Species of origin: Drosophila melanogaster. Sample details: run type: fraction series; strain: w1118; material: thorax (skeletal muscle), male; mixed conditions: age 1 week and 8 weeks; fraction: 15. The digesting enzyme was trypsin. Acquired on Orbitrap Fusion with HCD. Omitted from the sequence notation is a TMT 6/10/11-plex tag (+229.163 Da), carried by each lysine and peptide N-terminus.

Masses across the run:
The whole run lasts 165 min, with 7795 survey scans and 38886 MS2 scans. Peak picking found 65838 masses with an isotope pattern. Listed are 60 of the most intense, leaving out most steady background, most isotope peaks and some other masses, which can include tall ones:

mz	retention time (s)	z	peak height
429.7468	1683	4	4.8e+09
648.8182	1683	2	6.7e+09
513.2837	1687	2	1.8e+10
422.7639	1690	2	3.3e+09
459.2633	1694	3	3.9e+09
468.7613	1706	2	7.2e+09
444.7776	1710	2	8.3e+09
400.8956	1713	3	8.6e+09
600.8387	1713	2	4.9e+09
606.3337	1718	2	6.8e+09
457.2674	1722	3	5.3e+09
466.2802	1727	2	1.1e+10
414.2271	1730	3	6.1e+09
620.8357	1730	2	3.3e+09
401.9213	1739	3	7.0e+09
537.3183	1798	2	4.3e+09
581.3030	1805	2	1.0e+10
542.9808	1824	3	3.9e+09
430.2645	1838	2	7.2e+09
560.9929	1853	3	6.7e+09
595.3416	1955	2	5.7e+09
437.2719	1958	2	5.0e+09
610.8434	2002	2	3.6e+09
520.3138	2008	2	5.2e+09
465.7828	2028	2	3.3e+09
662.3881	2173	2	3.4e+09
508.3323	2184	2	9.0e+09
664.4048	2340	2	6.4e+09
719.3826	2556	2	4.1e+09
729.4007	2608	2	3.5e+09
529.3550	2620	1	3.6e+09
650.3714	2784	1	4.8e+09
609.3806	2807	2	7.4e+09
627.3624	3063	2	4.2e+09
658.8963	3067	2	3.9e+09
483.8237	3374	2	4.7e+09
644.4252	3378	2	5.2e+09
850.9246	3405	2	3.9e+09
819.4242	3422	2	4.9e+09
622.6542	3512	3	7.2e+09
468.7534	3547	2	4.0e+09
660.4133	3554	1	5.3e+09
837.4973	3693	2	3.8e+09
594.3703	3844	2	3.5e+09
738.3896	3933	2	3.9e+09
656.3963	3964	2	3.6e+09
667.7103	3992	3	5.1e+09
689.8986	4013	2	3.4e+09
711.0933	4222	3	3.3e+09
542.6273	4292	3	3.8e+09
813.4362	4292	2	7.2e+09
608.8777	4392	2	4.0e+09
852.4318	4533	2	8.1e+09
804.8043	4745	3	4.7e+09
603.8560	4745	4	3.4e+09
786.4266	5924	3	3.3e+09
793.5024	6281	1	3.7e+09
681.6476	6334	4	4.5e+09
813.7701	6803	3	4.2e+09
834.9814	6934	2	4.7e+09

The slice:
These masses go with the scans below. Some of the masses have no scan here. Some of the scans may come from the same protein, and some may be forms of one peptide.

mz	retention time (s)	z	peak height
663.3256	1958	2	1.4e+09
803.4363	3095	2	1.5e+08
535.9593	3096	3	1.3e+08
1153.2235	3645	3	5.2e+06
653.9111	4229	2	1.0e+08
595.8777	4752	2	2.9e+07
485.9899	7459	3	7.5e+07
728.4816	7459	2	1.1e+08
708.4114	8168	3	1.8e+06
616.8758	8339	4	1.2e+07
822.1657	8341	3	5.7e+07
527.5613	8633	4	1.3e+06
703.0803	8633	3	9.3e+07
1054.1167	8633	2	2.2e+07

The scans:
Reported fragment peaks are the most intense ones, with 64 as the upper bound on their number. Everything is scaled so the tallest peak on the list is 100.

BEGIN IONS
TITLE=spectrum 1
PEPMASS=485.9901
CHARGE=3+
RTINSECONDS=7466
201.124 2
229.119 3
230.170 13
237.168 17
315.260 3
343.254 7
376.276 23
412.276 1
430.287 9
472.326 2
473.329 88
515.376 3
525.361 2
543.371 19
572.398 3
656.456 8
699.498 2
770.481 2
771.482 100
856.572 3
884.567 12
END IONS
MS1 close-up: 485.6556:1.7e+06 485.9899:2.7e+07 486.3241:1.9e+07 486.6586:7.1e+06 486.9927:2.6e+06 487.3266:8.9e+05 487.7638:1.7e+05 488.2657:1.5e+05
Sequence: ISILDIVPK
P(correct): 0.99
Peak annotations:
internal SI: 201.124
internal LD: 229.119
whole tag: 230.170
y2++: 237.168
a1+: 315.260
b1+: 343.254
y1+: 376.276
b2-H2O+: 412.276
b2+: 430.287
y2+: 473.329
a3+: 515.376
b3-H2O+: 525.361
b3+: 543.371
y3+: 572.398
b4+: 656.456
b5+: 771.482
a6+: 856.572
b6+: 884.567

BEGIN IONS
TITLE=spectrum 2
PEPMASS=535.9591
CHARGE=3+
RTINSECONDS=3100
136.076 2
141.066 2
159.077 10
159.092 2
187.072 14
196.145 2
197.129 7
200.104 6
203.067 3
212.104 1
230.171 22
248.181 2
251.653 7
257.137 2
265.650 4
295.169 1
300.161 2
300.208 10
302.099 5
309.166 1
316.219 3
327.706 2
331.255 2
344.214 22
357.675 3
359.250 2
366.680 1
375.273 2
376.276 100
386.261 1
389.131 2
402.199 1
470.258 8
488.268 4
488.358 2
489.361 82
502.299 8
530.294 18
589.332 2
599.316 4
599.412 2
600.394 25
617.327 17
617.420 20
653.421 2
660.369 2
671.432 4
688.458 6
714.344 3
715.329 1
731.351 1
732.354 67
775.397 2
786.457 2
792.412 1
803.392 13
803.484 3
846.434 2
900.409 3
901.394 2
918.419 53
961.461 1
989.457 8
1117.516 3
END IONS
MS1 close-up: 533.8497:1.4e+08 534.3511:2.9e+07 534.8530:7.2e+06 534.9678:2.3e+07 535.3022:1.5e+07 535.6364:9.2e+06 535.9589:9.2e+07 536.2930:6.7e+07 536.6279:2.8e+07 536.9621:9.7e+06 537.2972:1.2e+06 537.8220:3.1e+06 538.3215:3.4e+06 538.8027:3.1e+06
Sequence: NWSDADAQLK
P(correct): 0.99
Peak annotations:
internal DA-CO: 159.077
imm. W: 159.092
internal DA: 187.072
internal AQ: 200.104
internal SD: 203.067
whole tag: 230.171
internal DAD: 302.099
a1+: 316.219
b1+: 344.214
y1-NH3+: 359.250
y1+: 376.276
internal SDAD: 389.131
y2+: 489.361
a2+: 502.299
b2+: 530.294
a3+: 589.332
b3-H2O+: 599.316
y3-H2O+: 599.412
y3-NH3+: 600.394
b3+: 617.327
y3+: 617.420
y4-NH3+: 671.432
y4+: 688.458
b4-H2O+: 714.344
b4-NH3+: 715.329
b4+: 732.354
a5+: 775.397
y5-NH3+: 786.457
b5+: 803.392
y5+: 803.484
b6-H2O+: 900.409
b6-NH3+: 901.394
b6+: 918.419
a7+: 961.461
b7+: 989.457
b8+: 1117.516

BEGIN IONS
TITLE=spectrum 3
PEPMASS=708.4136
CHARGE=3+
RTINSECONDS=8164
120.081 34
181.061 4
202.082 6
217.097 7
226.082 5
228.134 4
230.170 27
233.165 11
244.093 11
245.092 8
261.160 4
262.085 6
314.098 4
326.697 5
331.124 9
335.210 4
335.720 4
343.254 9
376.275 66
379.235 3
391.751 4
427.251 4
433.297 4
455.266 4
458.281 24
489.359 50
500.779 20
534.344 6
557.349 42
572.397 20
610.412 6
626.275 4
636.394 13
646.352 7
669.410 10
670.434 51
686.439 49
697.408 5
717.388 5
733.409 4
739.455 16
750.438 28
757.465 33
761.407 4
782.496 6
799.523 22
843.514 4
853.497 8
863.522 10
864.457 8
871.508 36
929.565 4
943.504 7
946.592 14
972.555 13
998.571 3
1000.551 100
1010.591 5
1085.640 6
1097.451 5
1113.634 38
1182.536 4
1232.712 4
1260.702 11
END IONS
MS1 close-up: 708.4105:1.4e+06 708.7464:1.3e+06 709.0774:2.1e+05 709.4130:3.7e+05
Sequence: LDVLSNELFINM(+15.99)LK
P(correct): 0.99
Peak annotations:
imm. F: 120.081
internal SN: 202.082
internal NE-H2O: 226.082
internal IN: 228.134
whole tag: 230.170
internal LF-CO: 233.165
internal NE: 244.093
internal LF: 261.160
internal NM(+15.99): 262.085
internal SNE: 331.124
b1+: 343.254
y1+: 376.275
b2+: 458.281
y2+: 489.359
b3+: 557.349
y3-CH4SO+: 572.397
y3+: 636.394
b4+: 670.434
y4-CH4SO+: 686.439
y4-NH3+: 733.409
b5-H2O+: 739.455
y4+: 750.438
b5+: 757.465
y5-CH4SO+: 799.523
a6+: 843.514
b6-H2O+: 853.497
y5+: 863.522
b6+: 871.508
y6-CH4SO+: 946.592
a7+: 972.555
b7+: 1000.551
y6+: 1010.591
a8+: 1085.640
b8+: 1113.634
a9+: 1232.712
b9+: 1260.702

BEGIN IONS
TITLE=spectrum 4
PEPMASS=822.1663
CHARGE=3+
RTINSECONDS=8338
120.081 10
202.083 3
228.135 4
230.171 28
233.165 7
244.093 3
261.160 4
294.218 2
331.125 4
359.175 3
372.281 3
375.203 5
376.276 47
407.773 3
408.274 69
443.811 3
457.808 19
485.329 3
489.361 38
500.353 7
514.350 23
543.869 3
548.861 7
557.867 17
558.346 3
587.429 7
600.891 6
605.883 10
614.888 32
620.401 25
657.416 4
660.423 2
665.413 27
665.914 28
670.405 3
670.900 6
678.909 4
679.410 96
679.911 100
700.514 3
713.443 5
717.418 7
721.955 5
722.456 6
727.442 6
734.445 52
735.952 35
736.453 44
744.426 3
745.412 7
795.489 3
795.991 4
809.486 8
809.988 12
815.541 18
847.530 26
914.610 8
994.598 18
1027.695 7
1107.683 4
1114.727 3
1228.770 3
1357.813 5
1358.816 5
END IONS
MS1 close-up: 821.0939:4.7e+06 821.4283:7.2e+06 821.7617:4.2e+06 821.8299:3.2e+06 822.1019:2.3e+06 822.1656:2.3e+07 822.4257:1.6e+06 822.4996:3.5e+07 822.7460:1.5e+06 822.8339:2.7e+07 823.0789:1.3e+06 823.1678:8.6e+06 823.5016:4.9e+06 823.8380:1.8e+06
Sequence: KLDVLSNELFINMLK
P(correct): 0.99
Peak annotations:
imm. F: 120.081
internal SN: 202.083
internal IN: 228.135
whole tag: 230.171
internal LF-CO: 233.165
internal NE: 244.093
internal LF: 261.160
b1++: 294.218
internal SNE: 331.125
internal INM: 359.175
internal FIN: 375.203
y1+: 376.276
b3++: 408.274
b4++: 457.808
y2+: 489.361
b5++: 514.350
b6-H2O++: 548.861
b6++: 557.867
b1+: 587.429
b7-H2O++: 605.883
b7++: 614.888
y3+: 620.401
b8-H2O++: 670.405
b8-NH3++: 670.900
b8++: 679.410
b8++ M+1: 679.911
b2+: 700.514
y4-NH3+: 717.418
b9-NH3++: 727.442
y4+: 734.445
b9++: 735.952
b9++ M+1: 736.453
b10++: 809.486
b10++ M+1: 809.988
b3+: 815.541
y5+: 847.530
b4+: 914.610
y6+: 994.598
b5+: 1027.695
y7+: 1107.683
b6+: 1114.727
b7+: 1228.770
b8+: 1357.813
b8+ M+1: 1358.816

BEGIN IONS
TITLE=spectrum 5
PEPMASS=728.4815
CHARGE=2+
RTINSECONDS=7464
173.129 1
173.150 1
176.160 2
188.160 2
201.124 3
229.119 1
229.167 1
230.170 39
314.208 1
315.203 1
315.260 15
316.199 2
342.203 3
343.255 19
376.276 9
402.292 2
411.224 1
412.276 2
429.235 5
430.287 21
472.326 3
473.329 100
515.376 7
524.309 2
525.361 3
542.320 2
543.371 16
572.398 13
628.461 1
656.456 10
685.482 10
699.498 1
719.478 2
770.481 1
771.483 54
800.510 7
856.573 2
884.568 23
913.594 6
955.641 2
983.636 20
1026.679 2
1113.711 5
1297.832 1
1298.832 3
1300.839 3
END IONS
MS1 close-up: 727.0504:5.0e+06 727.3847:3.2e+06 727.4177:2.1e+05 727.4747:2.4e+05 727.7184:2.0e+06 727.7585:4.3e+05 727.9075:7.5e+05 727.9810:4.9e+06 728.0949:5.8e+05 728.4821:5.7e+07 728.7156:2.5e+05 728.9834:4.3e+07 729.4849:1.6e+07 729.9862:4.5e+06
The same neutral mass as scan 1, in a different charge state and at about the same time. Shared peaks include scan 1's b2+, b3+, b4+, b5+, b6+, y1+, y2+ and y3+.
Sequence: ISILDIVPK
P(correct): 0.99
Peak annotations:
internal SI-CO: 173.129
internal SI: 201.124
internal LD: 229.119
whole tag: 230.170
internal SIL: 314.208
a1+: 315.260
internal ILD: 342.203
b1+: 343.255
y1+: 376.276
a2+: 402.292
b2-H2O+: 412.276
internal SILD: 429.235
b2+: 430.287
y2+: 473.329
a3+: 515.376
b3-H2O+: 525.361
b3+: 543.371
y3+: 572.398
a4+: 628.461
b4+: 656.456
y4+: 685.482
prec-H2O++: 719.478
b5+: 771.483
y5+: 800.510
a6+: 856.573
b6+: 884.568
y6+: 913.594
a7+: 955.641
b7+: 983.636
y7+: 1026.679
y8+: 1113.711

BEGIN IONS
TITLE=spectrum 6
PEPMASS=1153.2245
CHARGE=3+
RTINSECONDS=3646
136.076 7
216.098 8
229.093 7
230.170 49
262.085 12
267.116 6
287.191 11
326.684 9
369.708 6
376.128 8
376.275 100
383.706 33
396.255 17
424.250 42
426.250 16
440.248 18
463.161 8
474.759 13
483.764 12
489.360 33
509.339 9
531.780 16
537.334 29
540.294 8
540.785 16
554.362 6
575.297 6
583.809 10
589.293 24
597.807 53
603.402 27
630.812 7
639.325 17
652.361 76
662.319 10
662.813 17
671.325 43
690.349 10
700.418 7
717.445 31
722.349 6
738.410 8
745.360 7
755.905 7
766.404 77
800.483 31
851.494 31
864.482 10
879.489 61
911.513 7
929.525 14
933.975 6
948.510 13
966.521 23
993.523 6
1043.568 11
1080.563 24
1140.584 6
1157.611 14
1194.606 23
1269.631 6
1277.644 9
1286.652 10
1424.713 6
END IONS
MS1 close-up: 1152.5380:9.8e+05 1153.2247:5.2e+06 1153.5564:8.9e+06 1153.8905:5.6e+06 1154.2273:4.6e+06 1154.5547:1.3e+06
Sequence: GHLDNISNNM(+15.99)FIGATNYENNEM(+15.99)NNIK
P(correct): 0.99
Peak annotations:
imm. Y: 136.076
internal TN: 216.098
internal NN: 229.093
whole tag: 230.170
internal NM(+15.99): 262.085
b1+: 287.191
b4++: 326.684
internal NNM(+15.99): 376.128
y1+: 376.275
b5++: 383.706
a2+: 396.255
b2+: 424.250
b6++: 440.248
internal SNNM(+15.99): 463.161
b7-H2O++: 474.759
b7++: 483.764
y2+: 489.360
a3+: 509.339
b8-H2O++: 531.780
b3+: 537.334
b8++: 540.785
b9-NH3++: 589.293
b9++: 597.807
y3+: 603.402
b4+: 652.361
b10-H2O++: 662.319
b10-NH3++: 662.813
b10++: 671.325
y4-NH3+: 700.418
y4+: 717.445
a5+: 738.410
b5+: 766.404
y5-CH4SO+: 800.483
a6+: 851.494
y5+: 864.482
b6+: 879.489
y6-CH4SO+: 929.525
b7-H2O+: 948.510
b7+: 966.521
y6+: 993.523
y7-CH4SO+: 1043.568
b8+: 1080.563
y8-CH4SO+: 1157.611
b9+: 1194.606
b10-CH4SO+: 1277.644
y9-CH4SO+: 1286.652
b11-CH4SO+: 1424.713

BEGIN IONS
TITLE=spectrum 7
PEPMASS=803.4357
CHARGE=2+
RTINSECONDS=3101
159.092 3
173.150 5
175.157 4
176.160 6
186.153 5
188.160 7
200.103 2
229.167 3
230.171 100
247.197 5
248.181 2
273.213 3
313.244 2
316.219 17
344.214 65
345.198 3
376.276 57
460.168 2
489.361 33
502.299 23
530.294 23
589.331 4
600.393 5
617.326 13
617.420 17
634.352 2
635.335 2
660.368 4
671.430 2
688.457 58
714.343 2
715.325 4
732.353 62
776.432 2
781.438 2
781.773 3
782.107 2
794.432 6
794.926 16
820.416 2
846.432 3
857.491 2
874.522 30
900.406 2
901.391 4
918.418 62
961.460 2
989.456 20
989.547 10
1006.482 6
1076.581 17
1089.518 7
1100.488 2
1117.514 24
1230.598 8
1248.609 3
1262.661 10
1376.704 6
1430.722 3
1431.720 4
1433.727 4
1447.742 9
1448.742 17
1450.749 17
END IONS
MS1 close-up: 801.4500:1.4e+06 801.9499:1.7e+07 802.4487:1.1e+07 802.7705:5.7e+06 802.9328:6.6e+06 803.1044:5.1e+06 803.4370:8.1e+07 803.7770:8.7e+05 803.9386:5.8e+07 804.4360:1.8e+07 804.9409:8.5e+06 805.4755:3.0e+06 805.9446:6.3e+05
Same neutral mass as scan 2, in a different charge state and at about the same time. Shared peaks include that scan's b4+, b6+, b7+, b8+, y1+, y2+, y3+ and y4+.
Sequence: NWSDADAQLK
P(correct): 0.99
Peak annotations:
imm. W: 159.092
internal AQ: 200.103
whole tag: 230.171
a1+: 316.219
b1+: 344.214
y1+: 376.276
y2+: 489.361
a2+: 502.299
b2+: 530.294
a3+: 589.331
y3-NH3+: 600.393
b3+: 617.326
y3+: 617.420
y4-NH3+: 671.430
y4+: 688.457
b4-H2O+: 714.343
b4-NH3+: 715.325
b4+: 732.353
prec-H2O++: 794.432
prec-NH3++: 794.926
y6-NH3+: 857.491
y6+: 874.522
b6-H2O+: 900.406
b6-NH3+: 901.391
b6+: 918.418
a7+: 961.460
b7+: 989.456
y7+: 989.547
y8+: 1076.581
a8+: 1089.518
b8-NH3+: 1100.488
b8+: 1117.514
b9+: 1230.598
y9+: 1262.661

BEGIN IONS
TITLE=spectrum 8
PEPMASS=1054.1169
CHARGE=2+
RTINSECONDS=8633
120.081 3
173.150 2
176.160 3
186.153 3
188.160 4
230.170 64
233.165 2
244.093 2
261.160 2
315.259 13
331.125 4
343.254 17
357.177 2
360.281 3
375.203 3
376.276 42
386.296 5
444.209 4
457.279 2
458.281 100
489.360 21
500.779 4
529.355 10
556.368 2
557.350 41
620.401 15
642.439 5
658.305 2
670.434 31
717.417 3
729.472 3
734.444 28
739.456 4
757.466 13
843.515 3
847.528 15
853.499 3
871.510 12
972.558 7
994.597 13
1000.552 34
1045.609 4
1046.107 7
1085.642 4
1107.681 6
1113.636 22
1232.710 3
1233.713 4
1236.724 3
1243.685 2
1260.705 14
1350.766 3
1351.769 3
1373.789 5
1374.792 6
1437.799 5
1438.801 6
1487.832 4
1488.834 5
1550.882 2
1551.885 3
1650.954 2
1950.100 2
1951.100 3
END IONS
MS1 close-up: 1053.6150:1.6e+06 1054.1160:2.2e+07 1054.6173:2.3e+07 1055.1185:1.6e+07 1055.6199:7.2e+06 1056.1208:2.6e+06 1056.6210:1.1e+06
Relative to scan 3, the neutral mass is about 16.00 Da lighter. Shared peaks include that scan's b4+, b5+, b6+, b7+, b8+, b9+, y1+ and y2+. Moved by the same mass: that scan's y3+ to 620.401, y4+ to 734.444, y5+ to 847.528, y6+ to 994.597.
Sequence: LDVLSNELFINMLK
P(correct): 0.99
Peak annotations:
imm. F: 120.081
whole tag: 230.170
internal LF-CO: 233.165
internal NE: 244.093
internal LF: 261.160
a1+: 315.259
internal SNE: 331.125
b1+: 343.254
internal NEL: 357.177
internal FIN: 375.203
y1+: 376.276
internal LSNE: 444.209
b2+: 458.281
y2+: 489.360
a3+: 529.355
b3+: 557.350
y3+: 620.401
a4+: 642.439
b4+: 670.434
y4-NH3+: 717.417
a5+: 729.472
y4+: 734.444
b5-H2O+: 739.456
b5+: 757.466
a6+: 843.515
y5+: 847.528
b6-H2O+: 853.499
b6+: 871.510
a7+: 972.558
y6+: 994.597
b7+: 1000.552
prec-NH3++: 1045.609
prec-NH3++ M+1: 1046.107
a8+: 1085.642
y7+: 1107.681
b8+: 1113.636
a9+: 1232.710
a9+ M+1: 1233.713
y8+: 1236.724
b9-NH3+: 1243.685
b9+: 1260.705
y9+: 1350.766
y9+ M+1: 1351.769
b10+: 1373.789
b10+ M+1: 1374.792
y10+: 1437.799
y10+ M+1: 1438.801
b11+: 1487.832
b11+ M+1: 1488.834
y11+: 1550.882
y11+ M+1: 1551.885

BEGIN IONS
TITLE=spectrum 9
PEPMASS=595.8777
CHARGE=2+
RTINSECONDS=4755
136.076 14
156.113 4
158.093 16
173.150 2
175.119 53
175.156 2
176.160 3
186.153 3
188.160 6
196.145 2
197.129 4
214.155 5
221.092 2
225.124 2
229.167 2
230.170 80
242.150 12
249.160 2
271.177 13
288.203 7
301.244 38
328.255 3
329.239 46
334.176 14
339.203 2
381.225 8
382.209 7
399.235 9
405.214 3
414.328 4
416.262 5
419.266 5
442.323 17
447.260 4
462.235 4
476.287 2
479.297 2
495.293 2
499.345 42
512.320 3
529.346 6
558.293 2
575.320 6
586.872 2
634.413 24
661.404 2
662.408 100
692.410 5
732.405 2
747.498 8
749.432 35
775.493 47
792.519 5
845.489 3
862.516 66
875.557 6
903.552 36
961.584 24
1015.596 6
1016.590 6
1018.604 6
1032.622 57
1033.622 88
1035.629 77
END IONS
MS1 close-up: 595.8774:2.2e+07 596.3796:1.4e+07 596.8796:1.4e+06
Sequence: VLGYIQIR
P(correct): 0.99
Peak annotations:
imm. Y: 136.076
y1-NH3+: 158.093
y1+: 175.119
internal IQ-CO: 214.155
internal GY: 221.092
whole tag: 230.170
internal IQ: 242.150
y2-NH3+: 271.177
y2+: 288.203
a1+: 301.244
b1+: 329.239
internal LGY: 334.176
y3-NH3+: 399.235
internal YIQ: 405.214
a2+: 414.328
y3+: 416.262
b2+: 442.323
internal LGYI: 447.260
internal GYIQ: 462.235
b3+: 499.345
y4-NH3+: 512.320
y4+: 529.346
prec-H2O++: 586.872
a4+: 634.413
b4+: 662.408
y5+: 692.410
y6-NH3+: 732.405
a5+: 747.498
y6+: 749.432
b5+: 775.493
y7-NH3+: 845.489
y7+: 862.516
a6+: 875.557
b6+: 903.552

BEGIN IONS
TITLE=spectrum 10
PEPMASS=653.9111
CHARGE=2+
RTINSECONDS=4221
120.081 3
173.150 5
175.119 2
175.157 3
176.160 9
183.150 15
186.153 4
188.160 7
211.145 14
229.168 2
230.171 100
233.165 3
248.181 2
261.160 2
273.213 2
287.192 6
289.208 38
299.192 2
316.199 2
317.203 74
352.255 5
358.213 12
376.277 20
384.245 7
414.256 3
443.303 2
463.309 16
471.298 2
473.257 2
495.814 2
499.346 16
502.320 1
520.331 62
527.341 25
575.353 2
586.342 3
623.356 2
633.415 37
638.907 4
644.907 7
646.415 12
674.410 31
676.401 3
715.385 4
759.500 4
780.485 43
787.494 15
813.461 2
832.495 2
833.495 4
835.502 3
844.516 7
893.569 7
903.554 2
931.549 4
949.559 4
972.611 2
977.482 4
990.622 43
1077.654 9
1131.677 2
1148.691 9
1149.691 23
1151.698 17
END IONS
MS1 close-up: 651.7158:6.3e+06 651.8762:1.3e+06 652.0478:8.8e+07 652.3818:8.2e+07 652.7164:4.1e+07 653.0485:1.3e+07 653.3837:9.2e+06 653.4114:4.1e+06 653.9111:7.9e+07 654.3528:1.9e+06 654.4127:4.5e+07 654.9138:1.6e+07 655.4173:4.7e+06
Sequence: SPIFLGSK
P(correct): 0.99
Peak annotations:
imm. F: 120.081
internal PI-CO: 183.150
internal PI: 211.145
whole tag: 230.171
internal IF-CO: 233.165
internal IF: 261.160
a1+: 289.208
b1+: 317.203
internal PIF: 358.213
y1+: 376.277
b2+: 414.256
y2+: 463.309
internal PIFL: 471.298
y7++: 495.814
a3+: 499.346
y3-H2O+: 502.320
y3+: 520.331
b3+: 527.341
y4+: 633.415
prec-H2O++: 644.907
a4+: 646.415
b4+: 674.410
a5+: 759.500
y5+: 780.485
b5+: 787.494
b6+: 844.516
y6+: 893.569
a7+: 903.554
b7+: 931.549
y7-H2O+: 972.611
y7+: 990.622

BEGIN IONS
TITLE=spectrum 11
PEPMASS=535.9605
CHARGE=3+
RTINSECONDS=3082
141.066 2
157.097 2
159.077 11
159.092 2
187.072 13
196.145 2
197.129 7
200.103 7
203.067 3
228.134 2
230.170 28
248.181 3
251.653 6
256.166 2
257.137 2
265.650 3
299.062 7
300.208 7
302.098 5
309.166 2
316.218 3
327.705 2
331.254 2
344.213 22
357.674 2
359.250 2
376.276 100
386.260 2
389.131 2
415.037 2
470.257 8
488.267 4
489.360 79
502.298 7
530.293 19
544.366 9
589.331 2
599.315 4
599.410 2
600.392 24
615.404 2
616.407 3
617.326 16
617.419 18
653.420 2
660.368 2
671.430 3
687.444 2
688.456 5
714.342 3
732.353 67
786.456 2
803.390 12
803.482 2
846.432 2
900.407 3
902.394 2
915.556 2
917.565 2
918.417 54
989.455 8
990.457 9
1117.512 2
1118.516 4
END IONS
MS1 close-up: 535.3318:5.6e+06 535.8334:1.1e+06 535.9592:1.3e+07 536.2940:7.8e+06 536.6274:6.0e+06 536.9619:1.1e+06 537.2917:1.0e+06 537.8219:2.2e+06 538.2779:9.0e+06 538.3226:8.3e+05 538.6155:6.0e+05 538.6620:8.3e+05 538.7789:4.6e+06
Same neutral mass as scan 7, at another charge and at about the same time. Recurring here: scan 7's b4+, b6+, b7+, b8+, y1+, y2+, y3+ and y4+.
Sequence: NWSDADAQLK
P(correct): 0.99
Peak annotations:
internal DA-CO: 159.077
imm. W: 159.092
internal DA: 187.072
internal AQ: 200.103
internal SD: 203.067
whole tag: 230.170
internal DAD: 302.098
a1+: 316.218
b1+: 344.213
y1-NH3+: 359.250
y1+: 376.276
internal SDAD: 389.131
y2+: 489.360
a2+: 502.298
b2+: 530.293
a3+: 589.331
b3-H2O+: 599.315
y3-H2O+: 599.410
y3-NH3+: 600.392
b3+: 617.326
y3+: 617.419
y4-NH3+: 671.430
y4+: 688.456
b4-H2O+: 714.342
b4+: 732.353
y5-NH3+: 786.456
b5+: 803.390
y5+: 803.482
b6-H2O+: 900.407
b6+: 918.417
b7+: 989.455
b7+ M+1: 990.457
b8+: 1117.512

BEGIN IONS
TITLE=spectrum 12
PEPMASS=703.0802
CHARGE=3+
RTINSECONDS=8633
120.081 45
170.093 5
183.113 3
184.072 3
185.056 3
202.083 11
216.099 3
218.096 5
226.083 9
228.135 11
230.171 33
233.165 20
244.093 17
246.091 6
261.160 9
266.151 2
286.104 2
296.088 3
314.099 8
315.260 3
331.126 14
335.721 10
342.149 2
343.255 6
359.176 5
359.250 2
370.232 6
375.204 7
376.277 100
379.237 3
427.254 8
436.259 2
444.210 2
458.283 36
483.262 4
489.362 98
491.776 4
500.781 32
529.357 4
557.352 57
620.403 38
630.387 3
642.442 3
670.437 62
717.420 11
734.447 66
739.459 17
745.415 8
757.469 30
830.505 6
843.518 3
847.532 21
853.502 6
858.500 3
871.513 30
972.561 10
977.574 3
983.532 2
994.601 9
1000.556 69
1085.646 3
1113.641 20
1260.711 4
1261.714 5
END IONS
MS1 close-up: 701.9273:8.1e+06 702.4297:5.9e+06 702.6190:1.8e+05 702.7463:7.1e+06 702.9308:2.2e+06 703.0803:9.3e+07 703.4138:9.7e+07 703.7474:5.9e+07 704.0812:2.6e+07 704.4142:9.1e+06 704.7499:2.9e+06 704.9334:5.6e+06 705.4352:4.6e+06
Same neutral mass as scan 8, in a different charge state and at about the same time. The peaks in common include scan 8's b8+, b9+, y1+, y2+, y3+, y4+, y5+ and y6+.
Sequence: LDVLSNELFINMLK
P(correct): 0.99
Peak annotations:
imm. F: 120.081
internal SN-H2O: 184.072
internal SN: 202.083
internal NE-CO: 216.099
internal NM-CO: 218.096
internal NE-H2O: 226.083
internal IN: 228.135
whole tag: 230.171
internal LF-CO: 233.165
internal NE: 244.093
internal NM: 246.091
internal LF: 261.160
a1+: 315.260
internal SNE: 331.126
b1+: 343.255
internal INM: 359.176
y1-NH3+: 359.250
internal FIN: 375.204
y1+: 376.277
internal LSNE: 444.210
b2+: 458.283
y2+: 489.362
a3+: 529.357
b3+: 557.352
y3+: 620.403
a4+: 642.442
b4+: 670.437
y4-NH3+: 717.420
y4+: 734.447
b5-H2O+: 739.459
b5+: 757.469
y5-NH3+: 830.505
a6+: 843.518
y5+: 847.532
b6-H2O+: 853.502
b6+: 871.513
a7+: 972.561
y6-NH3+: 977.574
b7-NH3+: 983.532
y6+: 994.601
b7+: 1000.556
a8+: 1085.646
b8+: 1113.641
b9+: 1260.711
b9+ M+1: 1261.714

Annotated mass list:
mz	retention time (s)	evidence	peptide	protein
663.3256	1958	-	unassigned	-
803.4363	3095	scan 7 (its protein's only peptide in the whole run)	NWSDADAQLK	TFAM (rests on one peptide)
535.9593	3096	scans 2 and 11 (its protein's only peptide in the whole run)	NWSDADAQLK	TFAM (rests on one peptide)
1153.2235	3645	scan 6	GHLDNISNNM(+15.99)FIGATNYENNEM(+15.99)NNIK	mAcon1
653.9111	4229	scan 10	SPIFLGSK	Fbp
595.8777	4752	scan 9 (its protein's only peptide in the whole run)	VLGYIQIR	mt:ND1 (rests on one peptide)
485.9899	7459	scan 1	ISILDIVPK	Fbp
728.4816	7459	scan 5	ISILDIVPK	Fbp
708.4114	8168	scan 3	LDVLSNELFINM(+15.99)LK	Fbp
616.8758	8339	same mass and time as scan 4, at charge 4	KLDVLSNELFINMLK	Fbp
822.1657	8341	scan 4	KLDVLSNELFINMLK	Fbp
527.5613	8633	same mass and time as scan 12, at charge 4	LDVLSNELFINMLK	Fbp
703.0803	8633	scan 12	LDVLSNELFINMLK	Fbp
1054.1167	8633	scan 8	LDVLSNELFINMLK	Fbp

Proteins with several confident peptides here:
- Scans 1, 3, 4, 5, 8, 10 and 12: 4 peptides of Fructose-1,6-bisphosphatase isozyme 2 (Fbp, A0A0U1RVK6). These scans cover residues 84-98, 311-319 and 325-332 of its 343 residues.